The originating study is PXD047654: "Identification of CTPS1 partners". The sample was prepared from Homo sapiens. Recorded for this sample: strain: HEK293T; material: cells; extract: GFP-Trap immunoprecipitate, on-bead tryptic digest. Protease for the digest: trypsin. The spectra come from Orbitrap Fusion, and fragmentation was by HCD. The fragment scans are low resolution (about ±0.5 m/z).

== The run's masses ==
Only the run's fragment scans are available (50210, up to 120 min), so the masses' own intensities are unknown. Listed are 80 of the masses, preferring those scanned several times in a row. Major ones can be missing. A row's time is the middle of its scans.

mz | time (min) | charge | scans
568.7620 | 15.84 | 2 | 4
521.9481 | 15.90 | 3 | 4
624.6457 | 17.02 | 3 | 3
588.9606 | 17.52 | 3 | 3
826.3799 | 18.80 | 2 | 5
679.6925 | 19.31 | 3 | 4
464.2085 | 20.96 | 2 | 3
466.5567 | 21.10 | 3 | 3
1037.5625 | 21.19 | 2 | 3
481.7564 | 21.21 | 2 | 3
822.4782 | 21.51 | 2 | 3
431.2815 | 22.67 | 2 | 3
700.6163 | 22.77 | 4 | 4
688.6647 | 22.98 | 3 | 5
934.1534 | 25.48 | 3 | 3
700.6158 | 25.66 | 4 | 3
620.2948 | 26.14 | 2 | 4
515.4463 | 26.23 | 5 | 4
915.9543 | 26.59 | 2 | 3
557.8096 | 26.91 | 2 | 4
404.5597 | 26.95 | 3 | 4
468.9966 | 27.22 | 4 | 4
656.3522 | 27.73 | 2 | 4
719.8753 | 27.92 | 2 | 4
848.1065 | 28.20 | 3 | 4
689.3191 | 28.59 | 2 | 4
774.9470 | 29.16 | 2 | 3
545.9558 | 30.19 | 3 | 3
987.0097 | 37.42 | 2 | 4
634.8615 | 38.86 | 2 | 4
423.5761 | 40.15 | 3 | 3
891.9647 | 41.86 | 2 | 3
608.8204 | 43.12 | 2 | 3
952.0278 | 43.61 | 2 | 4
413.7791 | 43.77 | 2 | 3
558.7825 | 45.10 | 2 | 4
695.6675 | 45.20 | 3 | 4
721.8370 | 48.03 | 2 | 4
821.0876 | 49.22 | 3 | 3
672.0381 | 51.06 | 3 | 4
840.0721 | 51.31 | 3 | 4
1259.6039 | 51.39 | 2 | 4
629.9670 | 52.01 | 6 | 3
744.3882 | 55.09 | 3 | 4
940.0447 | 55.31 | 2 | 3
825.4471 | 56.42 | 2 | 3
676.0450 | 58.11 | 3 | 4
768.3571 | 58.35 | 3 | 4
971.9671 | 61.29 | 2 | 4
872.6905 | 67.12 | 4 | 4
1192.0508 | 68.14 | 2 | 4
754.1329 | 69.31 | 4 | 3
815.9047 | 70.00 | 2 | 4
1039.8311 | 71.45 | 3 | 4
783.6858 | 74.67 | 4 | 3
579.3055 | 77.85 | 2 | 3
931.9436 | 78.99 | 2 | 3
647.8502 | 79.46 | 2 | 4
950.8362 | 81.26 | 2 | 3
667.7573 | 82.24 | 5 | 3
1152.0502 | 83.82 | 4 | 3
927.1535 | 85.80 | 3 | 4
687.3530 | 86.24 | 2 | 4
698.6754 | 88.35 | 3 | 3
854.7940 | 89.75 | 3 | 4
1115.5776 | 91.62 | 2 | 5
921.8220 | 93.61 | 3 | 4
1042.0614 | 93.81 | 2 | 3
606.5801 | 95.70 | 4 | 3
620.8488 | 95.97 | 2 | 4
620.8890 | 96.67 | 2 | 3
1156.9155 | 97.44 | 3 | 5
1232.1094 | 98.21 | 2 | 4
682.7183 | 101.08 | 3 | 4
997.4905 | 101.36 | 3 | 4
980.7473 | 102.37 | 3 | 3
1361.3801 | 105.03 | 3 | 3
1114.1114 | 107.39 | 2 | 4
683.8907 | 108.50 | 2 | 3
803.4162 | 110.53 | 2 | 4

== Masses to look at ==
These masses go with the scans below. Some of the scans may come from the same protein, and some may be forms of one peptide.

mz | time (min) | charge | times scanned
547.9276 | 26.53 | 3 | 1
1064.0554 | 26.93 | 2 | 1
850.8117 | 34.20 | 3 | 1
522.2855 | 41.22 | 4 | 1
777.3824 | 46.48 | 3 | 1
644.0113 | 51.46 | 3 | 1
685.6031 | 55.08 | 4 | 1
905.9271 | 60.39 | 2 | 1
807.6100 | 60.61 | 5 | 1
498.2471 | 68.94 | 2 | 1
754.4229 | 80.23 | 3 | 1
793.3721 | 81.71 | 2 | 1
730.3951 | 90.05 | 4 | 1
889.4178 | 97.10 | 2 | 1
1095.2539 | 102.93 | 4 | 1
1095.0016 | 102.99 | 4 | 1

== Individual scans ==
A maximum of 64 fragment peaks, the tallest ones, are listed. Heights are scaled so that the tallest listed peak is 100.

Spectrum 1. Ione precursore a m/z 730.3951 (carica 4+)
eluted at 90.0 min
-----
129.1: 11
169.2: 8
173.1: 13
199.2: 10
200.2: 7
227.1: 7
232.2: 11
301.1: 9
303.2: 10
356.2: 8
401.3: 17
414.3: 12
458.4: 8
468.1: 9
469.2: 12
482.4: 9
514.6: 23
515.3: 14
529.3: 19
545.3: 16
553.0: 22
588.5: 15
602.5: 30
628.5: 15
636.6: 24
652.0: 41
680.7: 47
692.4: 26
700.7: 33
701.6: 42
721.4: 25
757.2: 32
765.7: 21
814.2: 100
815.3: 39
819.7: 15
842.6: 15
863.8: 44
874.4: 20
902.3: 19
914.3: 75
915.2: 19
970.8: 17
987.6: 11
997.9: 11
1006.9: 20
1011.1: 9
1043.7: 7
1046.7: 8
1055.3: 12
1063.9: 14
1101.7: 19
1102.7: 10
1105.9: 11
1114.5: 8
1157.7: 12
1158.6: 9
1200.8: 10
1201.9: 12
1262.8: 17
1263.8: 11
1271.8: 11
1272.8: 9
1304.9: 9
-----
Proposed sequence: LGDQMFTNGQTVNLQAVMKDVVLIRK (secure, 99%)
Assigned peaks:
-----
129.1: 11 <unknown>
169.2: 8 <unknown>
173.1: 13 <unknown>
199.2: 10 <unknown>
200.2: 7 <unknown>
227.1: 7 <unknown>
232.2: 11 <unknown>
301.1: 9 <unknown>
303.2: 10 <y2>
356.2: 8 <unknown>
401.3: 17 <unknown>
414.3: 12 <b4>
458.4: 8 <unknown>
468.1: 9 <unknown>
469.2: 12 <unknown>
482.4: 9 <unknown>
514.6: 23 <unknown>
515.3: 14 <unknown>
529.3: 19 <y4>
545.3: 16 <b5>
553.0: 22 <unknown>
588.5: 15 <unknown>
602.5: 30 <unknown>
628.5: 15 <y5>
636.6: 24 <y11^2>
652.0: 41 <unknown>
680.7: 47 <unknown>
692.4: 26 <b6>
700.7: 33 <y12^2>
701.6: 42 <unknown>
721.4: 25 <unknown>
757.2: 32 <y13^2>
765.7: 21 <unknown>
814.2: 100 <y14^2>
815.3: 39 <unknown>
819.7: 15 <unknown>
842.6: 15 <y7>
863.8: 44 <y15^2>
874.4: 20 <unknown>
902.3: 19 <unknown>
914.3: 75 <y16^2>
915.2: 19 <unknown>
970.8: 17 <y8>
987.6: 11 <unknown>
997.9: 11 <unknown>
1006.9: 20 <y18^2>
1011.1: 9 <unknown>
1043.7: 7 <unknown>
1046.7: 8 <unknown>
1055.3: 12 <unknown>
1063.9: 14 <y19^2>
1101.7: 19 <y9>
1102.7: 10 <y9 iso1>
1105.9: 11 <unknown>
1114.5: 8 <y20^2>
1157.7: 12 <unknown>
1158.6: 9 <unknown>
1200.8: 10 <y10>
1201.9: 12 <unknown>
1262.8: 17 <unknown>
1263.8: 11 <unknown>
1271.8: 11 <y11>
1272.8: 9 <y11 iso1>
1304.9: 9 <unknown>
-----

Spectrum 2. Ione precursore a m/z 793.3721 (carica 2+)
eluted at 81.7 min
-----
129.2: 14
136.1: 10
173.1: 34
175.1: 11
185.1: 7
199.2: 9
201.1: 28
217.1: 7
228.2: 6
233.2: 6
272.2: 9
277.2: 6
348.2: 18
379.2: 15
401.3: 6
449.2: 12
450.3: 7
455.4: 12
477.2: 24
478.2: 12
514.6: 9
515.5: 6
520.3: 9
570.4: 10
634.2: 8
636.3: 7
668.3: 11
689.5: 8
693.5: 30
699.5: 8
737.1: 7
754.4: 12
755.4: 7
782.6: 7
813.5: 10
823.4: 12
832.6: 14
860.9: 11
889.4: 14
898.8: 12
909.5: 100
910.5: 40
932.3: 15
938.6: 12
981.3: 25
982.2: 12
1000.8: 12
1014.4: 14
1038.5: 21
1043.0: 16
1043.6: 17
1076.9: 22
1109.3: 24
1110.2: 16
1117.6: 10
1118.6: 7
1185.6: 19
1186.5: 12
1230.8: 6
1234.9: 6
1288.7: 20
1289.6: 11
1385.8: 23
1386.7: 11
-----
Proposed sequence: SLPCFEPYEFTPR (secure, 99%)
Assigned peaks:
-----
129.2: 14 <unknown>
136.1: 10 <Y immonium>
173.1: 34 <a2>
175.1: 11 <y1>
185.1: 7 <unknown>
199.2: 9 <unknown>
201.1: 28 <b2>
217.1: 7 <unknown>
228.2: 6 <unknown>
233.2: 6 <unknown>
272.2: 9 <y2>
277.2: 6 <unknown>
348.2: 18 <unknown>
379.2: 15 <unknown>
401.3: 6 <b4>
449.2: 12 <unknown>
450.3: 7 <unknown>
455.4: 12 <y7^2>
477.2: 24 <unknown>
478.2: 12 <unknown>
514.6: 9 <unknown>
515.5: 6 <unknown>
520.3: 9 <y4 or a5>
570.4: 10 <unknown>
634.2: 8 <unknown>
636.3: 7 <unknown>
668.3: 11 <unknown>
689.5: 8 <unknown>
693.5: 30 <y11^2>
699.5: 8 <unknown>
737.1: 7 <unknown>
754.4: 12 <unknown>
755.4: 7 <unknown>
782.6: 7 <unknown>
813.5: 10 <unknown>
823.4: 12 <unknown>
832.6: 14 <unknown>
860.9: 11 <unknown>
889.4: 14 <unknown>
898.8: 12 <unknown>
909.5: 100 <y7>
910.5: 40 <y7 iso1>
932.3: 15 <unknown>
938.6: 12 <unknown>
981.3: 25 <unknown>
982.2: 12 <unknown>
1000.8: 12 <unknown>
1014.4: 14 <unknown>
1038.5: 21 <y8>
1043.0: 16 <unknown>
1043.6: 17 <unknown>
1076.9: 22 <unknown>
1109.3: 24 <unknown>
1110.2: 16 <unknown>
1117.6: 10 <unknown>
1118.6: 7 <unknown>
1185.6: 19 <y9>
1186.5: 12 <y9 iso1>
1230.8: 6 <unknown>
1234.9: 6 <unknown>
1288.7: 20 <y10>
1289.6: 11 <y10 iso1>
1385.8: 23 <y11>
1386.7: 11 <y11 iso1>
-----

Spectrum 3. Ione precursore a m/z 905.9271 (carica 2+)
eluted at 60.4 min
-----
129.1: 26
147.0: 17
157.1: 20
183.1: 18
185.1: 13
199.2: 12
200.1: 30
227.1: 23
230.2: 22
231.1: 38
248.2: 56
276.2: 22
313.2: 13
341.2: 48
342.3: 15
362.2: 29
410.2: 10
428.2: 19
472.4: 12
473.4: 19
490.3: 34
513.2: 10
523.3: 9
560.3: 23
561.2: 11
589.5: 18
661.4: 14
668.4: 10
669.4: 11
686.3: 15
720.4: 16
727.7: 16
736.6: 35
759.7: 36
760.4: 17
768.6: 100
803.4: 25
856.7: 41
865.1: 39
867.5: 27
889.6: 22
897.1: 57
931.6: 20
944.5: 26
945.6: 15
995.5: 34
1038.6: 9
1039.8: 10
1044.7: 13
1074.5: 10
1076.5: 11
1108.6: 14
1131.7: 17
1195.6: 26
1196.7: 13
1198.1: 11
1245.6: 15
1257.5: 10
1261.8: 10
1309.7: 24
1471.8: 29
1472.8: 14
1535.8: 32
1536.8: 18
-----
Proposed sequence: QFPENSLQM(ox)MVQSGAK (probable, 85%); else QFPENSLQMM(ox)VQSGAK (outside chance, 15%)
Positional isomers that this scan does not fully resolve.
Assigned peaks for the leading candidate:
-----
129.1: 26 <y1-H2O>
147.0: 17 <y1>
157.1: 20 <unknown>
183.1: 18 <unknown>
185.1: 13 <unknown>
199.2: 12 <unknown>
200.1: 30 <unknown>
227.1: 23 <unknown>
230.2: 22 <unknown>
231.1: 38 <unknown>
248.2: 56 <a2>
276.2: 22 <b2>
313.2: 13 <unknown>
341.2: 48 <unknown>
342.3: 15 <unknown>
362.2: 29 <y4>
410.2: 10 <unknown>
428.2: 19 <unknown>
472.4: 12 <y5-H2O>
473.4: 19 <y5-NH3>
490.3: 34 <y5>
513.2: 10 <unknown>
523.3: 9 <unknown>
560.3: 23 <unknown>
561.2: 11 <unknown>
589.5: 18 <y6>
661.4: 14 <unknown>
668.4: 10 <unknown>
669.4: 11 <unknown>
686.3: 15 <b6-NH3>
720.4: 16 <y7>
727.7: 16 <unknown>
736.6: 35 <unknown>
759.7: 36 <unknown>
760.4: 17 <unknown>
768.6: 100 <y14^2>
803.4: 25 <unknown>
856.7: 41 <unknown>
865.1: 39 <unknown>
867.5: 27 <y8>
889.6: 22 <unknown>
897.1: 57 <parent-H2O^2>
931.6: 20 <unknown>
944.5: 26 <b8>
945.6: 15 <b8 iso1>
995.5: 34 <y9>
1038.6: 9 <unknown>
1039.8: 10 <unknown>
1044.7: 13 <unknown>
1074.5: 10 <b9-NH3>
1076.5: 11 <unknown>
1108.6: 14 <y10>
1131.7: 17 <unknown>
1195.6: 26 <y11>
1196.7: 13 <y11 iso1>
1198.1: 11 <unknown>
1245.6: 15 <unknown>
1257.5: 10 <unknown>
1261.8: 10 <unknown>
1309.7: 24 <y12>
1471.8: 29 <unknown>
1472.8: 14 <unknown>
1535.8: 32 <y14>
1536.8: 18 <b13>
-----

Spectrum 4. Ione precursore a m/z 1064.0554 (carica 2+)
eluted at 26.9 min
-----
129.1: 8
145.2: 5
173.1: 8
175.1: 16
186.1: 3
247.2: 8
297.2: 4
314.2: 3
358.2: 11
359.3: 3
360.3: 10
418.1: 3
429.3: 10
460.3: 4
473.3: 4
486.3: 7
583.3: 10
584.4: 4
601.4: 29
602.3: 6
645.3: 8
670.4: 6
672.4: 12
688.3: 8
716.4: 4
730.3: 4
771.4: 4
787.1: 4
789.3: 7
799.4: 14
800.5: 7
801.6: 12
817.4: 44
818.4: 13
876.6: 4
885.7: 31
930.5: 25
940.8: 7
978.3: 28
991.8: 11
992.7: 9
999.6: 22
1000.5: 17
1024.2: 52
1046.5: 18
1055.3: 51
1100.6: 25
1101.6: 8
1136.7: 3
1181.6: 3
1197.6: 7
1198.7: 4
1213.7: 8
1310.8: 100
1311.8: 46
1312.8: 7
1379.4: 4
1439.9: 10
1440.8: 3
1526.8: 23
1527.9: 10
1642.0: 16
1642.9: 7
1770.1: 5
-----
Proposed sequence: TAGQKDSEPLGIEEAQIGKR (secure, 99%)
Assigned peaks:
-----
129.1: 8 <unknown>
145.2: 5 <a2>
173.1: 8 <b2>
175.1: 16 <y1>
186.1: 3 <unknown>
247.2: 8 <unknown>
297.2: 4 <unknown>
314.2: 3 <unknown>
358.2: 11 <b4>
359.3: 3 <b4 iso1>
360.3: 10 <y3>
418.1: 3 <unknown>
429.3: 10 <unknown>
460.3: 4 <unknown>
473.3: 4 <y4>
486.3: 7 <b5>
583.3: 10 <b6-H2O>
584.4: 4 <unknown>
601.4: 29 <b6 or y5>
602.3: 6 <unknown>
645.3: 8 <unknown>
670.4: 6 <b7-H2O>
672.4: 12 <y6>
688.3: 8 <b7>
716.4: 4 <unknown>
730.3: 4 <unknown>
771.4: 4 <unknown>
787.1: 4 <unknown>
789.3: 7 <a8>
799.4: 14 <b8-H2O>
800.5: 7 <unknown>
801.6: 12 <y7>
817.4: 44 <b8>
818.4: 13 <b8 iso1>
876.6: 4 <y16-H2O^2>
885.7: 31 <y16^2>
930.5: 25 <y8>
940.8: 7 <unknown>
978.3: 28 <y18^2>
991.8: 11 <unknown>
992.7: 9 <unknown>
999.6: 22 <a10>
1000.5: 17 <unknown>
1024.2: 52 <unknown>
1046.5: 18 <unknown>
1055.3: 51 <parent-H2O^2>
1100.6: 25 <y10>
1101.6: 8 <y10 iso1>
1136.7: 3 <unknown>
1181.6: 3 <unknown>
1197.6: 7 <b12>
1198.7: 4 <b12 iso1>
1213.7: 8 <y11>
1310.8: 100 <y12>
1311.8: 46 <y12 iso1>
1312.8: 7 <unknown>
1379.4: 4 <unknown>
1439.9: 10 <y13>
1440.8: 3 <y13 iso1>
1526.8: 23 <y14>
1527.9: 10 <y14 iso1>
1642.0: 16 <y15>
1642.9: 7 <y15 iso1>
1770.1: 5 <y16>
-----

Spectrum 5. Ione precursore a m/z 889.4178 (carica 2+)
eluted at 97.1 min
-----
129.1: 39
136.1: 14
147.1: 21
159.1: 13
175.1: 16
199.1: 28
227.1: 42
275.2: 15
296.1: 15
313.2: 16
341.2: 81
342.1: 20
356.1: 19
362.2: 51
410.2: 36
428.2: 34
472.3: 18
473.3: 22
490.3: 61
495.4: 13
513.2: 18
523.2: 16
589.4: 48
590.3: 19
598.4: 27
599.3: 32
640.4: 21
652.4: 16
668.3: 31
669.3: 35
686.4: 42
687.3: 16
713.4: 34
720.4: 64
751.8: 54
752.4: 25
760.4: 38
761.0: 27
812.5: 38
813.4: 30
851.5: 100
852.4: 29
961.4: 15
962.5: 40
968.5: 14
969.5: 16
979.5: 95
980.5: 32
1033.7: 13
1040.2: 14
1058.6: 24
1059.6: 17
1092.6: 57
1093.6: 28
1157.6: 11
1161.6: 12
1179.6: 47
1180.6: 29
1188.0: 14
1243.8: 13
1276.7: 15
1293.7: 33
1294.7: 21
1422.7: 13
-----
Against scan 3, the neutral mass is about 33.02 Da lighter. Recurring here: that scan's y1, y4, y5, y6 and y7.
Proposed sequence: (pyro)-QFPENSLQMMVQSGAK (secure, 99%)
Assigned peaks:
-----
129.1: 39 <y1-H2O>
136.1: 14 <unknown>
147.1: 21 <y1>
159.1: 13 <unknown>
175.1: 16 <unknown>
199.1: 28 <unknown>
227.1: 42 <unknown>
275.2: 15 <y3>
296.1: 15 <unknown>
313.2: 16 <unknown>
341.2: 81 <unknown>
342.1: 20 <unknown>
356.1: 19 <b3>
362.2: 51 <y4>
410.2: 36 <unknown>
428.2: 34 <unknown>
472.3: 18 <y5-H2O>
473.3: 22 <y5-NH3>
490.3: 61 <y5>
495.4: 13 <unknown>
513.2: 18 <unknown>
523.2: 16 <unknown>
589.4: 48 <y6>
590.3: 19 <y6 iso1>
598.4: 27 <unknown>
599.3: 32 <b5>
640.4: 21 <unknown>
652.4: 16 <unknown>
668.3: 31 <b6-H2O>
669.3: 35 <b6-NH3>
686.4: 42 <b6>
687.3: 16 <b6 iso1>
713.4: 34 <unknown>
720.4: 64 <y7>
751.8: 54 <unknown>
752.4: 25 <unknown>
760.4: 38 <y14^2>
761.0: 27 <unknown>
812.5: 38 <unknown>
813.4: 30 <unknown>
851.5: 100 <y8>
852.4: 29 <y8 iso1>
961.4: 15 <unknown>
962.5: 40 <unknown>
968.5: 14 <unknown>
969.5: 16 <unknown>
979.5: 95 <y9>
980.5: 32 <y9 iso1>
1033.7: 13 <unknown>
1040.2: 14 <unknown>
1058.6: 24 <b9>
1059.6: 17 <b9 iso1>
1092.6: 57 <y10>
1093.6: 28 <y10 iso1>
1157.6: 11 <unknown>
1161.6: 12 <y11-H2O>
1179.6: 47 <y11>
1180.6: 29 <y11 iso1>
1188.0: 14 <unknown>
1243.8: 13 <unknown>
1276.7: 15 <y12-NH3>
1293.7: 33 <y12>
1294.7: 21 <y12 iso1>
1422.7: 13 <y13>
-----

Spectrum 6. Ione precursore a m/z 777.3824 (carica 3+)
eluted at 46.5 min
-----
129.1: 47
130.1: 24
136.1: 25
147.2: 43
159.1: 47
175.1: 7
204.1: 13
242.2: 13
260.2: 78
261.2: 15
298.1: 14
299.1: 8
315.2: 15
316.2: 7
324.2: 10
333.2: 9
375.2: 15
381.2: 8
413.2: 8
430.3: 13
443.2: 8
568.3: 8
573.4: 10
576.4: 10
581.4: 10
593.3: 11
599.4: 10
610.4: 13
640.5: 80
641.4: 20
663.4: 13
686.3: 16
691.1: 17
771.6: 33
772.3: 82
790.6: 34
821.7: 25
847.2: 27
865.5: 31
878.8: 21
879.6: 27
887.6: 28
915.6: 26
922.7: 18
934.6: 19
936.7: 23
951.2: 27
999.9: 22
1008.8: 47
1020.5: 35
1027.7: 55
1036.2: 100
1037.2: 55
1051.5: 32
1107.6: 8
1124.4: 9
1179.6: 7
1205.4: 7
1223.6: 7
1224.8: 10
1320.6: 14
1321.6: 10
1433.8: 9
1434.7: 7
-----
Proposed sequence: WQDAHLGKDQRDFNMIDLK (secure, 99%)
Assigned peaks:
-----
129.1: 47 <y1-H2O>
130.1: 24 <unknown>
136.1: 25 <unknown>
147.2: 43 <y1>
159.1: 47 <W immonium>
175.1: 7 <unknown>
204.1: 13 <unknown>
242.2: 13 <y2-H2O>
260.2: 78 <y2>
261.2: 15 <unknown>
298.1: 14 <b2-NH3>
299.1: 8 <unknown>
315.2: 15 <b2>
316.2: 7 <unknown>
324.2: 10 <unknown>
333.2: 9 <unknown>
375.2: 15 <y3>
381.2: 8 <unknown>
413.2: 8 <b3-NH3>
430.3: 13 <b3>
443.2: 8 <unknown>
568.3: 8 <unknown>
573.4: 10 <unknown>
576.4: 10 <y9^2>
581.4: 10 <b10-H2O^2>
593.3: 11 <unknown>
599.4: 10 <unknown>
610.4: 13 <a5>
640.5: 80 <y10^2>
641.4: 20 <unknown>
663.4: 13 <unknown>
686.3: 16 <unknown>
691.1: 17 <b17^3>
771.6: 33 <parent-H2O^3>
772.3: 82 <unknown>
790.6: 34 <y13^2>
821.7: 25 <unknown>
847.2: 27 <y14^2>
865.5: 31 <unknown>
878.8: 21 <unknown>
879.6: 27 <unknown>
887.6: 28 <unknown>
915.6: 26 <y15^2>
922.7: 18 <unknown>
934.6: 19 <unknown>
936.7: 23 <b8>
951.2: 27 <y16^2>
999.9: 22 <unknown>
1008.8: 47 <y17^2>
1020.5: 35 <unknown>
1027.7: 55 <unknown>
1036.2: 100 <b17^2>
1037.2: 55 <unknown>
1051.5: 32 <b9>
1107.6: 8 <unknown>
1124.4: 9 <unknown>
1179.6: 7 <b10>
1205.4: 7 <unknown>
1223.6: 7 <unknown>
1224.8: 10 <unknown>
1320.6: 14 <unknown>
1321.6: 10 <unknown>
1433.8: 9 <unknown>
1434.7: 7 <unknown>
-----

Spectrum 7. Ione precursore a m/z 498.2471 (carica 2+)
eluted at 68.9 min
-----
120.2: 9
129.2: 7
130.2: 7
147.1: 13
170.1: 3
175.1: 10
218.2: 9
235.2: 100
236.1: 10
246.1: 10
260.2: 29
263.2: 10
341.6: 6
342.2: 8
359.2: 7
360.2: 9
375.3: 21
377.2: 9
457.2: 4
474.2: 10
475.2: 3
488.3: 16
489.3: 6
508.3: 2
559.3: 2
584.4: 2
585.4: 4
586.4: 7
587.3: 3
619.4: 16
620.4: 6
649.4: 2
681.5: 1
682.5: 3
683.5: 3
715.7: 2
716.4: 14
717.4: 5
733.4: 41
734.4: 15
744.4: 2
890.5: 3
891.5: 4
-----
Compared with scan 6, the neutral mass is about 1334.65 Da lighter. Recurring here: scan 6's y1, y2 and y3.
Proposed sequence: DFNMIDLK (secure, 99%)
Assigned peaks:
-----
120.2: 9 <F immonium>
129.2: 7 <y1-H2O>
130.2: 7 <unknown>
147.1: 13 <y1>
170.1: 3 <unknown>
175.1: 10 <unknown>
218.2: 9 <unknown>
235.2: 100 <a2>
236.1: 10 <unknown>
246.1: 10 <b2-NH3>
260.2: 29 <y2>
263.2: 10 <b2>
341.6: 6 <unknown>
342.2: 8 <unknown>
359.2: 7 <b3-H2O>
360.2: 9 <b3-NH3>
375.3: 21 <y3>
377.2: 9 <b3>
457.2: 4 <unknown>
474.2: 10 <unknown>
475.2: 3 <unknown>
488.3: 16 <y4>
489.3: 6 <unknown>
508.3: 2 <b4>
559.3: 2 <unknown>
584.4: 2 <unknown>
585.4: 4 <unknown>
586.4: 7 <unknown>
587.3: 3 <unknown>
619.4: 16 <y5>
620.4: 6 <y5 iso1>
649.4: 2 <unknown>
681.5: 1 <unknown>
682.5: 3 <unknown>
683.5: 3 <unknown>
715.7: 2 <unknown>
716.4: 14 <y6-NH3>
717.4: 5 <y6-NH3 iso1>
733.4: 41 <y6>
734.4: 15 <y6 iso1>
744.4: 2 <unknown>
890.5: 3 <unknown>
891.5: 4 <unknown>
-----

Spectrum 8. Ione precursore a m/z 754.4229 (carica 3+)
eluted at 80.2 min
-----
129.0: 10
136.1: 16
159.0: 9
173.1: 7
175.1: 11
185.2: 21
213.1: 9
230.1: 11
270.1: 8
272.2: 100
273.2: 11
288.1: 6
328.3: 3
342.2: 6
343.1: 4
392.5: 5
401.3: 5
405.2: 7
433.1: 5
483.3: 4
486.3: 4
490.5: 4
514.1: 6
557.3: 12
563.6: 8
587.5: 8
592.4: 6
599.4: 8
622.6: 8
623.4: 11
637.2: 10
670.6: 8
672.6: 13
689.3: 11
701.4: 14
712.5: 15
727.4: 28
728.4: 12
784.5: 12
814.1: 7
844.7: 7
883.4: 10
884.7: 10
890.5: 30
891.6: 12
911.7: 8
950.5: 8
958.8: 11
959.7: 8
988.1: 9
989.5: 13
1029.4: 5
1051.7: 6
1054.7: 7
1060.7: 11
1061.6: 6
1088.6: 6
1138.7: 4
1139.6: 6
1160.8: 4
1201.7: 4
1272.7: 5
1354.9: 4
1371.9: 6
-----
Proposed sequence: VIEKEIKDVFAVYGIAVDPR (secure, 99%)
Assigned peaks:
-----
129.0: 10 <unknown>
136.1: 16 <Y immonium>
159.0: 9 <unknown>
173.1: 7 <unknown>
175.1: 11 <y1>
185.2: 21 <a2>
213.1: 9 <b2>
230.1: 11 <unknown>
270.1: 8 <unknown>
272.2: 100 <y2>
273.2: 11 <unknown>
288.1: 6 <unknown>
328.3: 3 <unknown>
342.2: 6 <b3>
343.1: 4 <unknown>
392.5: 5 <unknown>
401.3: 5 <unknown>
405.2: 7 <unknown>
433.1: 5 <unknown>
483.3: 4 <unknown>
486.3: 4 <y4>
490.5: 4 <unknown>
514.1: 6 <unknown>
557.3: 12 <y5>
563.6: 8 <unknown>
587.5: 8 <unknown>
592.4: 6 <unknown>
599.4: 8 <b5>
622.6: 8 <unknown>
623.4: 11 <unknown>
637.2: 10 <b11^2>
670.6: 8 <y6>
672.6: 13 <unknown>
689.3: 11 <unknown>
701.4: 14 <unknown>
712.5: 15 <b6>
727.4: 28 <y7>
728.4: 12 <y7 iso1>
784.5: 12 <unknown>
814.1: 7 <unknown>
844.7: 7 <unknown>
883.4: 10 <unknown>
884.7: 10 <unknown>
890.5: 30 <y8>
891.6: 12 <y8 iso1>
911.7: 8 <unknown>
950.5: 8 <unknown>
958.8: 11 <unknown>
959.7: 8 <unknown>
988.1: 9 <unknown>
989.5: 13 <y9>
1029.4: 5 <unknown>
1051.7: 6 <unknown>
1054.7: 7 <b9>
1060.7: 11 <y10>
1061.6: 6 <y10 iso1>
1088.6: 6 <unknown>
1138.7: 4 <unknown>
1139.6: 6 <unknown>
1160.8: 4 <unknown>
1201.7: 4 <b10>
1272.7: 5 <b11>
1354.9: 4 <unknown>
1371.9: 6 <b12>
-----

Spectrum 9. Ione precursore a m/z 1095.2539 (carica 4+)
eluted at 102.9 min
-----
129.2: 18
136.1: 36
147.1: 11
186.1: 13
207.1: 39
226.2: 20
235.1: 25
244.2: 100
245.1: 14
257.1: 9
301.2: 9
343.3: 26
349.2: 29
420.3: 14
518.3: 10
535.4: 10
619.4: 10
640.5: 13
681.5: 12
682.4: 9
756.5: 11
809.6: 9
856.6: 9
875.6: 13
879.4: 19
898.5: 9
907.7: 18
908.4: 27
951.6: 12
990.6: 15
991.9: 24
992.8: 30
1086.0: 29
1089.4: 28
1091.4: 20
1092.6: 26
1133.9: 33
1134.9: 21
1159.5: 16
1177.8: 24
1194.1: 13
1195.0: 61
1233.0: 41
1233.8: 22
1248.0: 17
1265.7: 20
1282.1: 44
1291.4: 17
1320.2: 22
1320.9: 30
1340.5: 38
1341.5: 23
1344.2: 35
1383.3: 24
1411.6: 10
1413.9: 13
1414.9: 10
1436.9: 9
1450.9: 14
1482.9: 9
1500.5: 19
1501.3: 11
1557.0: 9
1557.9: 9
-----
Proposed sequence: AYNADFDGDEMNAHFPQSELGRAEAYVLACTDQQYLVPK via the M+1 peak (probable, 95%)
Assigned peaks:
-----
129.2: 18 <y1-H2O>
136.1: 36 <Y immonium>
147.1: 11 <y1>
186.1: 13 <unknown>
207.1: 39 <a2>
226.2: 20 <y2-H2O>
235.1: 25 <b2>
244.2: 100 <y2>
245.1: 14 <unknown>
257.1: 9 <unknown>
301.2: 9 <unknown>
343.3: 26 <y3>
349.2: 29 <b3>
420.3: 14 <b4>
518.3: 10 <b5-NH3>
535.4: 10 <b5>
619.4: 10 <y5>
640.5: 13 <unknown>
681.5: 12 <unknown>
682.4: 9 <unknown>
756.5: 11 <unknown>
809.6: 9 <unknown>
856.6: 9 <y15^2>
875.6: 13 <y7>
879.4: 19 <unknown>
898.5: 9 <b16^2>
907.7: 18 <unknown>
908.4: 27 <unknown>
951.6: 12 <unknown>
990.6: 15 <y8>
991.9: 24 <unknown>
992.8: 30 <unknown>
1086.0: 29 <unknown>
1089.4: 28 <unknown>
1091.4: 20 <unknown>
1092.6: 26 <unknown>
1133.9: 33 <unknown>
1134.9: 21 <unknown>
1159.5: 16 <unknown>
1177.8: 24 <unknown>
1194.1: 13 <unknown>
1195.0: 61 <unknown>
1233.0: 41 <y33^3>
1233.8: 22 <unknown>
1248.0: 17 <unknown>
1265.7: 20 <y11>
1282.1: 44 <y34^3>
1291.4: 17 <unknown>
1320.2: 22 <y35^3>
1320.9: 30 <unknown>
1340.5: 38 <y24^2>
1341.5: 23 <unknown>
1344.2: 35 <unknown>
1383.3: 24 <unknown>
1411.6: 10 <unknown>
1413.9: 13 <y25^2>
1414.9: 10 <unknown>
1436.9: 9 <unknown>
1450.9: 14 <b26^2>
1482.9: 9 <unknown>
1500.5: 19 <b27^2>
1501.3: 11 <unknown>
1557.0: 9 <b28^2>
1557.9: 9 <unknown>
-----

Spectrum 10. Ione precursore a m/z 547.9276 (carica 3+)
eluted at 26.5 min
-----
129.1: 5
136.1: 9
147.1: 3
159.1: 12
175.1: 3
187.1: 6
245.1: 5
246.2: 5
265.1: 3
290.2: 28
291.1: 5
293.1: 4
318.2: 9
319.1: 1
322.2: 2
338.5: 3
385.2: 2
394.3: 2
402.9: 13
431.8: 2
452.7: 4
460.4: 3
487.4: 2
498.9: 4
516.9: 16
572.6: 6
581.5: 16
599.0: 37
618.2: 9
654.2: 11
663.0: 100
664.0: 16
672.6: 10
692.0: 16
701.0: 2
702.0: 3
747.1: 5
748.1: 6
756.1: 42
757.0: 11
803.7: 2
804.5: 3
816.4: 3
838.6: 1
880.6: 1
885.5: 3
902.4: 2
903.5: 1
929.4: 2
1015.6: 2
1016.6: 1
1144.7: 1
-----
Proposed sequence: MWYELDEESRRK (secure, 99%)
Assigned peaks:
-----
129.1: 5 <y1-H2O>
136.1: 9 <Y immonium>
147.1: 3 <y1>
159.1: 12 <W immonium>
175.1: 3 <unknown>
187.1: 6 <unknown>
245.1: 5 <unknown>
246.2: 5 <unknown>
265.1: 3 <unknown>
290.2: 28 <a2>
291.1: 5 <unknown>
293.1: 4 <unknown>
318.2: 9 <b2>
319.1: 1 <unknown>
322.2: 2 <unknown>
338.5: 3 <unknown>
385.2: 2 <unknown>
394.3: 2 <unknown>
402.9: 13 <y6^2>
431.8: 2 <unknown>
452.7: 4 <unknown>
460.4: 3 <y7^2>
487.4: 2 <unknown>
498.9: 4 <unknown>
516.9: 16 <y8^2>
572.6: 6 <unknown>
581.5: 16 <y9^2>
599.0: 37 <unknown>
618.2: 9 <unknown>
654.2: 11 <y10-H2O^2 or y10-NH3^2>
663.0: 100 <y10^2>
664.0: 16 <unknown>
672.6: 10 <unknown>
692.0: 16 <unknown>
701.0: 2 <unknown>
702.0: 3 <unknown>
747.1: 5 <y11-H2O^2>
748.1: 6 <unknown>
756.1: 42 <y11^2>
757.0: 11 <unknown>
803.7: 2 <unknown>
804.5: 3 <y6>
816.4: 3 <unknown>
838.6: 1 <unknown>
880.6: 1 <unknown>
885.5: 3 <unknown>
902.4: 2 <unknown>
903.5: 1 <unknown>
929.4: 2 <unknown>
1015.6: 2 <unknown>
1016.6: 1 <unknown>
1144.7: 1 <unknown>
-----

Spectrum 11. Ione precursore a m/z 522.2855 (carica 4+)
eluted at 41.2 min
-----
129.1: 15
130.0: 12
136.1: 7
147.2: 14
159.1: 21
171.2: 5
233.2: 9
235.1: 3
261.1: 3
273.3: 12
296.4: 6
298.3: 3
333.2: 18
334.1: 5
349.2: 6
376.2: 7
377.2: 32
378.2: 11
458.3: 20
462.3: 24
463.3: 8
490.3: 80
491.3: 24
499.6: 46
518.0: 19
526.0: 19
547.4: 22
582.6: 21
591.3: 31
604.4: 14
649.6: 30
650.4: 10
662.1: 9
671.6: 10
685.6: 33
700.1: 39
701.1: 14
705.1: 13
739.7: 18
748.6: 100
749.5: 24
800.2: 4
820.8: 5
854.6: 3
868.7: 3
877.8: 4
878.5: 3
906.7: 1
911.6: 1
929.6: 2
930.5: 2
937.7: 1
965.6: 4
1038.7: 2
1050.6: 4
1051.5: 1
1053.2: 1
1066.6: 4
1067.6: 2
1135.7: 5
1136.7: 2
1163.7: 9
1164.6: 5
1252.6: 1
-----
Proposed sequence: RGYLTPTSAREHLSALWK (secure, 99%)
Assigned peaks:
-----
129.1: 15 <a1 or y1-H2O>
130.0: 12 <unknown>
136.1: 7 <Y immonium>
147.2: 14 <y1>
159.1: 21 <W immonium>
171.2: 5 <unknown>
233.2: 9 <unknown>
235.1: 3 <unknown>
261.1: 3 <unknown>
273.3: 12 <unknown>
296.4: 6 <b5^2>
298.3: 3 <unknown>
333.2: 18 <y2>
334.1: 5 <unknown>
349.2: 6 <a3>
376.2: 7 <unknown>
377.2: 32 <b3>
378.2: 11 <b3 iso1>
458.3: 20 <unknown>
462.3: 24 <a4>
463.3: 8 <unknown>
490.3: 80 <b4>
491.3: 24 <b4 iso1>
499.6: 46 <y13^3>
518.0: 19 <unknown>
526.0: 19 <unknown>
547.4: 22 <unknown>
582.6: 21 <unknown>
591.3: 31 <b5>
604.4: 14 <y5>
649.6: 30 <y11^2>
650.4: 10 <unknown>
662.1: 9 <unknown>
671.6: 10 <unknown>
685.6: 33 <b12^2>
700.1: 39 <y12^2>
701.1: 14 <unknown>
705.1: 13 <unknown>
739.7: 18 <unknown>
748.6: 100 <y13^2>
749.5: 24 <unknown>
800.2: 4 <unknown>
820.8: 5 <b15^2>
854.6: 3 <y7>
868.7: 3 <b16-H2O^2>
877.8: 4 <b16^2>
878.5: 3 <unknown>
906.7: 1 <unknown>
911.6: 1 <unknown>
929.6: 2 <unknown>
930.5: 2 <b9-NH3>
937.7: 1 <unknown>
965.6: 4 <unknown>
1038.7: 2 <unknown>
1050.6: 4 <unknown>
1051.5: 1 <unknown>
1053.2: 1 <unknown>
1066.6: 4 <unknown>
1067.6: 2 <unknown>
1135.7: 5 <unknown>
1136.7: 2 <unknown>
1163.7: 9 <unknown>
1164.6: 5 <unknown>
1252.6: 1 <unknown>
-----

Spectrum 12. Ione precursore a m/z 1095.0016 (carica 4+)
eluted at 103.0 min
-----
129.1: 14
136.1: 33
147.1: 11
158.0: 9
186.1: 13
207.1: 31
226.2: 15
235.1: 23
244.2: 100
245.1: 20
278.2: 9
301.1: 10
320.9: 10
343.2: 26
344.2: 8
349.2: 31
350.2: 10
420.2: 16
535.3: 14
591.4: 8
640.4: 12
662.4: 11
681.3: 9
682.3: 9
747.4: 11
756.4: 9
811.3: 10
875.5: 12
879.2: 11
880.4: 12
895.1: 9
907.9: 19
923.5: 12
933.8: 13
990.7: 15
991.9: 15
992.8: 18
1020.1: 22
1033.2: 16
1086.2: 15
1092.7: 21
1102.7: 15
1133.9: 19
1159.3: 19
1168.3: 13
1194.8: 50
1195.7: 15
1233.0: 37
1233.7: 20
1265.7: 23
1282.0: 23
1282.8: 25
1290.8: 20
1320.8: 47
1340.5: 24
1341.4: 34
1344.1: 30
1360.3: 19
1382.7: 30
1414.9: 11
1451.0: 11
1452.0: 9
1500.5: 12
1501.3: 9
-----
Proposed sequence: AYNADFDGDEMNAHFPQSELGRAEAYVLACTDQQYLVPK (probable, 90%)
Assigned peaks:
-----
129.1: 14 <y1-H2O>
136.1: 33 <Y immonium>
147.1: 11 <y1>
158.0: 9 <unknown>
186.1: 13 <unknown>
207.1: 31 <a2>
226.2: 15 <y2-H2O>
235.1: 23 <b2>
244.2: 100 <y2>
245.1: 20 <unknown>
278.2: 9 <unknown>
301.1: 10 <unknown>
320.9: 10 <unknown>
343.2: 26 <y3>
344.2: 8 <unknown>
349.2: 31 <b3>
350.2: 10 <b3 iso1>
420.2: 16 <b4>
535.3: 14 <b5>
591.4: 8 <unknown>
640.4: 12 <unknown>
662.4: 11 <unknown>
681.3: 9 <unknown>
682.3: 9 <b6>
747.4: 11 <y6>
756.4: 9 <unknown>
811.3: 10 <unknown>
875.5: 12 <y7>
879.2: 11 <unknown>
880.4: 12 <unknown>
895.1: 9 <unknown>
907.9: 19 <unknown>
923.5: 12 <unknown>
933.8: 13 <unknown>
990.7: 15 <y8>
991.9: 15 <unknown>
992.8: 18 <unknown>
1020.1: 22 <unknown>
1033.2: 16 <unknown>
1086.2: 15 <unknown>
1092.7: 21 <unknown>
1102.7: 15 <unknown>
1133.9: 19 <unknown>
1159.3: 19 <unknown>
1168.3: 13 <unknown>
1194.8: 50 <y10>
1195.7: 15 <y10 iso1>
1233.0: 37 <y33^3>
1233.7: 20 <b22^2>
1265.7: 23 <y11>
1282.0: 23 <y34^3>
1282.8: 25 <y23-H2O^2>
1290.8: 20 <unknown>
1320.8: 47 <unknown>
1340.5: 24 <y24^2>
1341.4: 34 <unknown>
1344.1: 30 <unknown>
1360.3: 19 <b25-H2O^2>
1382.7: 30 <unknown>
1414.9: 11 <unknown>
1451.0: 11 <b26^2>
1452.0: 9 <unknown>
1500.5: 12 <b27^2>
1501.3: 9 <unknown>
-----

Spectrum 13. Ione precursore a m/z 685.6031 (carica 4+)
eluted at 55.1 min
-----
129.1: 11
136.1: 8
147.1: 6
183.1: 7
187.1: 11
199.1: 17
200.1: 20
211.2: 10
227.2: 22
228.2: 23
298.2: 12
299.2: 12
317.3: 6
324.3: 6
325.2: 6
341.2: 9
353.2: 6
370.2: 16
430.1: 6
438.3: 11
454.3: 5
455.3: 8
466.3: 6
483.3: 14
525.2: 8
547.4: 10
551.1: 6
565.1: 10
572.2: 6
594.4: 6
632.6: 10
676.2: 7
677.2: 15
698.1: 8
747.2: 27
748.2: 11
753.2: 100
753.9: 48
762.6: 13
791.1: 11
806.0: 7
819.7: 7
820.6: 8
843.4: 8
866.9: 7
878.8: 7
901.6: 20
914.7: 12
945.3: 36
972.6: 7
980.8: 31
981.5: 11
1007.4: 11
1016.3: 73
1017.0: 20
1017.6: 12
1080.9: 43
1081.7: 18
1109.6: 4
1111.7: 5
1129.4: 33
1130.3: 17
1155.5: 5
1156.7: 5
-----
Proposed sequence: AALNLPEAASYDEVRGKWQDAHLGK (secure, 99%)
Assigned peaks:
-----
129.1: 11 <y1-H2O>
136.1: 8 <Y immonium>
147.1: 6 <y1>
183.1: 7 <unknown>
187.1: 11 <y2-NH3>
199.1: 17 <unknown>
200.1: 20 <unknown>
211.2: 10 <unknown>
227.2: 22 <unknown>
228.2: 23 <a3>
298.2: 12 <unknown>
299.2: 12 <unknown>
317.3: 6 <y3>
324.3: 6 <unknown>
325.2: 6 <unknown>
341.2: 9 <unknown>
353.2: 6 <b4-NH3>
370.2: 16 <b4>
430.1: 6 <unknown>
438.3: 11 <unknown>
454.3: 5 <y4>
455.3: 8 <a5>
466.3: 6 <b5-NH3>
483.3: 14 <b5>
525.2: 8 <y5>
547.4: 10 <unknown>
551.1: 6 <unknown>
565.1: 10 <unknown>
572.2: 6 <unknown>
594.4: 6 <unknown>
632.6: 10 <unknown>
676.2: 7 <unknown>
677.2: 15 <unknown>
698.1: 8 <y12^2>
747.2: 27 <unknown>
748.2: 11 <unknown>
753.2: 100 <y20^3>
753.9: 48 <unknown>
762.6: 13 <y13^2>
791.1: 11 <y21^3>
806.0: 7 <unknown>
819.7: 7 <unknown>
820.6: 8 <unknown>
843.4: 8 <unknown>
866.9: 7 <unknown>
878.8: 7 <unknown>
901.6: 20 <y15^2>
914.7: 12 <unknown>
945.3: 36 <y16^2>
972.6: 7 <unknown>
980.8: 31 <y17^2>
981.5: 11 <unknown>
1007.4: 11 <unknown>
1016.3: 73 <y18^2>
1017.0: 20 <unknown>
1017.6: 12 <unknown>
1080.9: 43 <y19^2>
1081.7: 18 <unknown>
1109.6: 4 <unknown>
1111.7: 5 <unknown>
1129.4: 33 <y20^2>
1130.3: 17 <unknown>
1155.5: 5 <unknown>
1156.7: 5 <unknown>
-----

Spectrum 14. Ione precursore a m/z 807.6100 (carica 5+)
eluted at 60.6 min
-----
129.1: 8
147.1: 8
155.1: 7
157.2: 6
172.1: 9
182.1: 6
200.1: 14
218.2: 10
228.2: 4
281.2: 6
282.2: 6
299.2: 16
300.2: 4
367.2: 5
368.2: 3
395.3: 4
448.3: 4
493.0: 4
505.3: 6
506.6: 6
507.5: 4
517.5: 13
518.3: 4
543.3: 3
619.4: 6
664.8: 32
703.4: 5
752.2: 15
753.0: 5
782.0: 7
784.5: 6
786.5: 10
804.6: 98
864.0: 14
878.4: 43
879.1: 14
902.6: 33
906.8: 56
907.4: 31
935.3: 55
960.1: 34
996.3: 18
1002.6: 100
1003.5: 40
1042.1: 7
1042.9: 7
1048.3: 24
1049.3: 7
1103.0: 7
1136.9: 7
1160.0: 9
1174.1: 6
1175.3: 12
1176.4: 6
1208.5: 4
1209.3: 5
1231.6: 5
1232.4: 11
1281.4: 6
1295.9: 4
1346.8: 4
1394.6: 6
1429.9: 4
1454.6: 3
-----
Proposed sequence: QAVINGPNVHPGASMVINEDGSRTALSAVDMTQREAVAK (secure, 99%)
Assigned peaks:
-----
129.1: 8 <y1-H2O>
147.1: 8 <y1>
155.1: 7 <unknown>
157.2: 6 <unknown>
172.1: 9 <a2>
182.1: 6 <b2-H2O>
200.1: 14 <b2>
218.2: 10 <y2>
228.2: 4 <unknown>
281.2: 6 <b3-H2O>
282.2: 6 <b3-NH3>
299.2: 16 <b3>
300.2: 4 <unknown>
367.2: 5 <unknown>
368.2: 3 <unknown>
395.3: 4 <b4-NH3>
448.3: 4 <unknown>
493.0: 4 <unknown>
505.3: 6 <unknown>
506.6: 6 <unknown>
507.5: 4 <unknown>
517.5: 13 <y5 or y9^2>
518.3: 4 <unknown>
543.3: 3 <unknown>
619.4: 6 <unknown>
664.8: 32 <y19^3>
703.4: 5 <y13^2>
752.2: 15 <unknown>
753.0: 5 <unknown>
782.0: 7 <unknown>
784.5: 6 <y7-NH3>
786.5: 10 <unknown>
804.6: 98 <unknown>
864.0: 14 <unknown>
878.4: 43 <unknown>
879.1: 14 <unknown>
902.6: 33 <y8>
906.8: 56 <unknown>
907.4: 31 <unknown>
935.3: 55 <unknown>
960.1: 34 <unknown>
996.3: 18 <y19^2>
1002.6: 100 <y29^3 or a10>
1003.5: 40 <unknown>
1042.1: 7 <unknown>
1042.9: 7 <unknown>
1048.3: 24 <y30^3>
1049.3: 7 <unknown>
1103.0: 7 <unknown>
1136.9: 7 <unknown>
1160.0: 9 <unknown>
1174.1: 6 <unknown>
1175.3: 12 <y22^2>
1176.4: 6 <unknown>
1208.5: 4 <y35^3>
1209.3: 5 <unknown>
1231.6: 5 <y23^2>
1232.4: 11 <unknown>
1281.4: 6 <y24^2>
1295.9: 4 <unknown>
1346.8: 4 <y25^2>
1394.6: 6 <b28^2>
1429.9: 4 <unknown>
1454.6: 3 <y28^2>
-----

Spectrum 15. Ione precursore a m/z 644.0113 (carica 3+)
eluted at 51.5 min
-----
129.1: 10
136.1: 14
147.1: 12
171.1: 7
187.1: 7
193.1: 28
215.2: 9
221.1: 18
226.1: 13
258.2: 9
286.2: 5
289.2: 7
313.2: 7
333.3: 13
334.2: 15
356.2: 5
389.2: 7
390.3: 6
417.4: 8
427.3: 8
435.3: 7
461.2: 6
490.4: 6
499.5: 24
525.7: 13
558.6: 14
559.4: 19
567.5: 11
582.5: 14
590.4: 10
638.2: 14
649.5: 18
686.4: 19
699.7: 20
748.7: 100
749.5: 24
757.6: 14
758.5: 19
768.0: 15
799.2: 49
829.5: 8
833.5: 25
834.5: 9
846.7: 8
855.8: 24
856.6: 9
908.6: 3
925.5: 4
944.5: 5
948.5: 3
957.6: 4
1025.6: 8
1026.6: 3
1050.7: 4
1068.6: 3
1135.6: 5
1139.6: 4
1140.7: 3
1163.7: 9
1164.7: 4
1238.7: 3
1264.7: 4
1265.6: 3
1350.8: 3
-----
Compared with scan 11, this peptide measures about 156.10 Da lighter. Recurring here: that scan's y1, y2, y11^2 and y13^2. Shifted by that mass: scan 11's b3 to 221.1 (b2 here), b4 to 334.2 (b3 here), b5 to 435.3 (b4 here).
Proposed sequence: GYLTPTSAREHLSALWK (secure, 99%)
Assigned peaks:
-----
129.1: 10 <y1-H2O>
136.1: 14 <Y immonium>
147.1: 12 <y1>
171.1: 7 <unknown>
187.1: 7 <unknown>
193.1: 28 <a2>
215.2: 9 <unknown>
221.1: 18 <b2>
226.1: 13 <unknown>
258.2: 9 <unknown>
286.2: 5 <unknown>
289.2: 7 <unknown>
313.2: 7 <unknown>
333.3: 13 <y2>
334.2: 15 <b3>
356.2: 5 <unknown>
389.2: 7 <unknown>
390.3: 6 <unknown>
417.4: 8 <b4-H2O>
427.3: 8 <unknown>
435.3: 7 <b4>
461.2: 6 <unknown>
490.4: 6 <unknown>
499.5: 24 <y13^3 or y4-H2O>
525.7: 13 <unknown>
558.6: 14 <unknown>
559.4: 19 <unknown>
567.5: 11 <unknown>
582.5: 14 <unknown>
590.4: 10 <unknown>
638.2: 14 <parent-H2O^3>
649.5: 18 <y11^2>
686.4: 19 <unknown>
699.7: 20 <unknown>
748.7: 100 <y13^2>
749.5: 24 <unknown>
757.6: 14 <unknown>
758.5: 19 <unknown>
768.0: 15 <unknown>
799.2: 49 <y14^2>
829.5: 8 <unknown>
833.5: 25 <unknown>
834.5: 9 <unknown>
846.7: 8 <y15-H2O^2>
855.8: 24 <y15^2>
856.6: 9 <unknown>
908.6: 3 <unknown>
925.5: 4 <unknown>
944.5: 5 <unknown>
948.5: 3 <unknown>
957.6: 4 <unknown>
1025.6: 8 <unknown>
1026.6: 3 <unknown>
1050.7: 4 <unknown>
1068.6: 3 <unknown>
1135.6: 5 <unknown>
1139.6: 4 <y9>
1140.7: 3 <y9 iso1>
1163.7: 9 <unknown>
1164.7: 4 <unknown>
1238.7: 3 <unknown>
1264.7: 4 <unknown>
1265.6: 3 <unknown>
1350.8: 3 <unknown>
-----

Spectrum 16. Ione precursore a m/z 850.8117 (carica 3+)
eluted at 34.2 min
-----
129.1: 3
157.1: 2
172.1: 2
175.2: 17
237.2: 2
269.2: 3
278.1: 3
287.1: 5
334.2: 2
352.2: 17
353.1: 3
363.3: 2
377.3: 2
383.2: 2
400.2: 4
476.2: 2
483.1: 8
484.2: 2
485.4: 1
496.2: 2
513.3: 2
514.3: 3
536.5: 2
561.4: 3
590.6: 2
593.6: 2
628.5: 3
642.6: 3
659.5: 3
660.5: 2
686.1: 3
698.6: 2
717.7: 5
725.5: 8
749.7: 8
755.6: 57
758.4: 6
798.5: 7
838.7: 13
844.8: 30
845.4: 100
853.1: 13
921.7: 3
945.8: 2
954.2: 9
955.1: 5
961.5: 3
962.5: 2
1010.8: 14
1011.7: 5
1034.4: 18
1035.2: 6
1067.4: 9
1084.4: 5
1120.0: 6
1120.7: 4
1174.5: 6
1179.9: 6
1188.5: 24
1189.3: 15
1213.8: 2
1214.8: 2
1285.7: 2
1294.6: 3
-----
Proposed sequence: NGDILLLNRQPTLHRPSIQAHR via the M+1 peak (secure, 99%)
Assigned peaks:
-----
129.1: 3 <unknown>
157.1: 2 <unknown>
172.1: 2 <b2>
175.2: 17 <y1>
237.2: 2 <unknown>
269.2: 3 <b3-H2O>
278.1: 3 <unknown>
287.1: 5 <b3>
334.2: 2 <unknown>
352.2: 17 <unknown>
353.1: 3 <unknown>
363.3: 2 <unknown>
377.3: 2 <unknown>
383.2: 2 <unknown>
400.2: 4 <b4>
476.2: 2 <unknown>
483.1: 8 <y8^2>
484.2: 2 <unknown>
485.4: 1 <unknown>
496.2: 2 <unknown>
513.3: 2 <b5>
514.3: 3 <unknown>
536.5: 2 <unknown>
561.4: 3 <unknown>
590.6: 2 <unknown>
593.6: 2 <unknown>
628.5: 3 <unknown>
642.6: 3 <unknown>
659.5: 3 <b12-H2O^2>
660.5: 2 <unknown>
686.1: 3 <unknown>
698.6: 2 <unknown>
717.7: 5 <unknown>
725.5: 8 <unknown>
749.7: 8 <unknown>
755.6: 57 <y19^3>
758.4: 6 <unknown>
798.5: 7 <unknown>
838.7: 13 <unknown>
844.8: 30 <parent-H2O^3>
845.4: 100 <unknown>
853.1: 13 <unknown>
921.7: 3 <unknown>
945.8: 2 <unknown>
954.2: 9 <unknown>
955.1: 5 <unknown>
961.5: 3 <unknown>
962.5: 2 <unknown>
1010.8: 14 <unknown>
1011.7: 5 <unknown>
1034.4: 18 <unknown>
1035.2: 6 <unknown>
1067.4: 9 <unknown>
1084.4: 5 <unknown>
1120.0: 6 <unknown>
1120.7: 4 <b10-NH3>
1174.5: 6 <unknown>
1179.9: 6 <unknown>
1188.5: 24 <b21^2>
1189.3: 15 <unknown>
1213.8: 2 <unknown>
1214.8: 2 <unknown>
1285.7: 2 <unknown>
1294.6: 3 <unknown>
-----

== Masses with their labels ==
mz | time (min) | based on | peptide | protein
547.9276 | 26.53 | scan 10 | MWYELDEESRRK | POLR1A
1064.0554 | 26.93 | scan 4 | TAGQKDSEPLGIEEAQIGKR | POLR1A
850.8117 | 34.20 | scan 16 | NGDILLLNRQPTLHRPSIQAHR via the M+1 peak | POLR1A
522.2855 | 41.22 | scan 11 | RGYLTPTSAREHLSALWK | POLR1A
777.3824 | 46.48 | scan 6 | WQDAHLGKDQRDFNMIDLK | POLR1A
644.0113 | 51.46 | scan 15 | GYLTPTSAREHLSALWK | POLR1A
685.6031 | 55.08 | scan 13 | AALNLPEAASYDEVRGKWQDAHLGK | POLR1A
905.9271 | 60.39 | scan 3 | QFPENSLQM(ox)MVQSGAK (site uncertain) | POLR1A
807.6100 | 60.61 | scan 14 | QAVINGPNVHPGASMVINEDGSRTALSAVDMTQREAVAK | POLR1A
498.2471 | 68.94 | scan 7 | DFNMIDLK | POLR1A
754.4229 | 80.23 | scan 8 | VIEKEIKDVFAVYGIAVDPR | POLR1A
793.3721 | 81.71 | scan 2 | SLPCFEPYEFTPR | POLR1A
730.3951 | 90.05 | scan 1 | LGDQMFTNGQTVNLQAVMKDVVLIRK | POLR1A
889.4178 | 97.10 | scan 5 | (pyro)-QFPENSLQMMVQSGAK | POLR1A
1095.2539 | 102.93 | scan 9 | AYNADFDGDEMNAHFPQSELGRAEAYVLACTDQQYLVPK via the M+1 peak | POLR1A
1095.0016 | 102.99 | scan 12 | AYNADFDGDEMNAHFPQSELGRAEAYVLACTDQQYLVPK | POLR1A

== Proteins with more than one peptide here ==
- Scans 1, 2, 3, 4, 5, 6, 7, 8, 9, 10, 11, 12, 13, 14, 15 and 16: 14 peptides of DNA-directed RNA polymerase I subunit RPA1 (POLR1A, O95602). These scans cover residues 234-270, 315-340, 482-520, 544-565, 584-622, 829-864, 888-903, 934-946, 1123-1134 and 1620-1639 of its 1720 residues.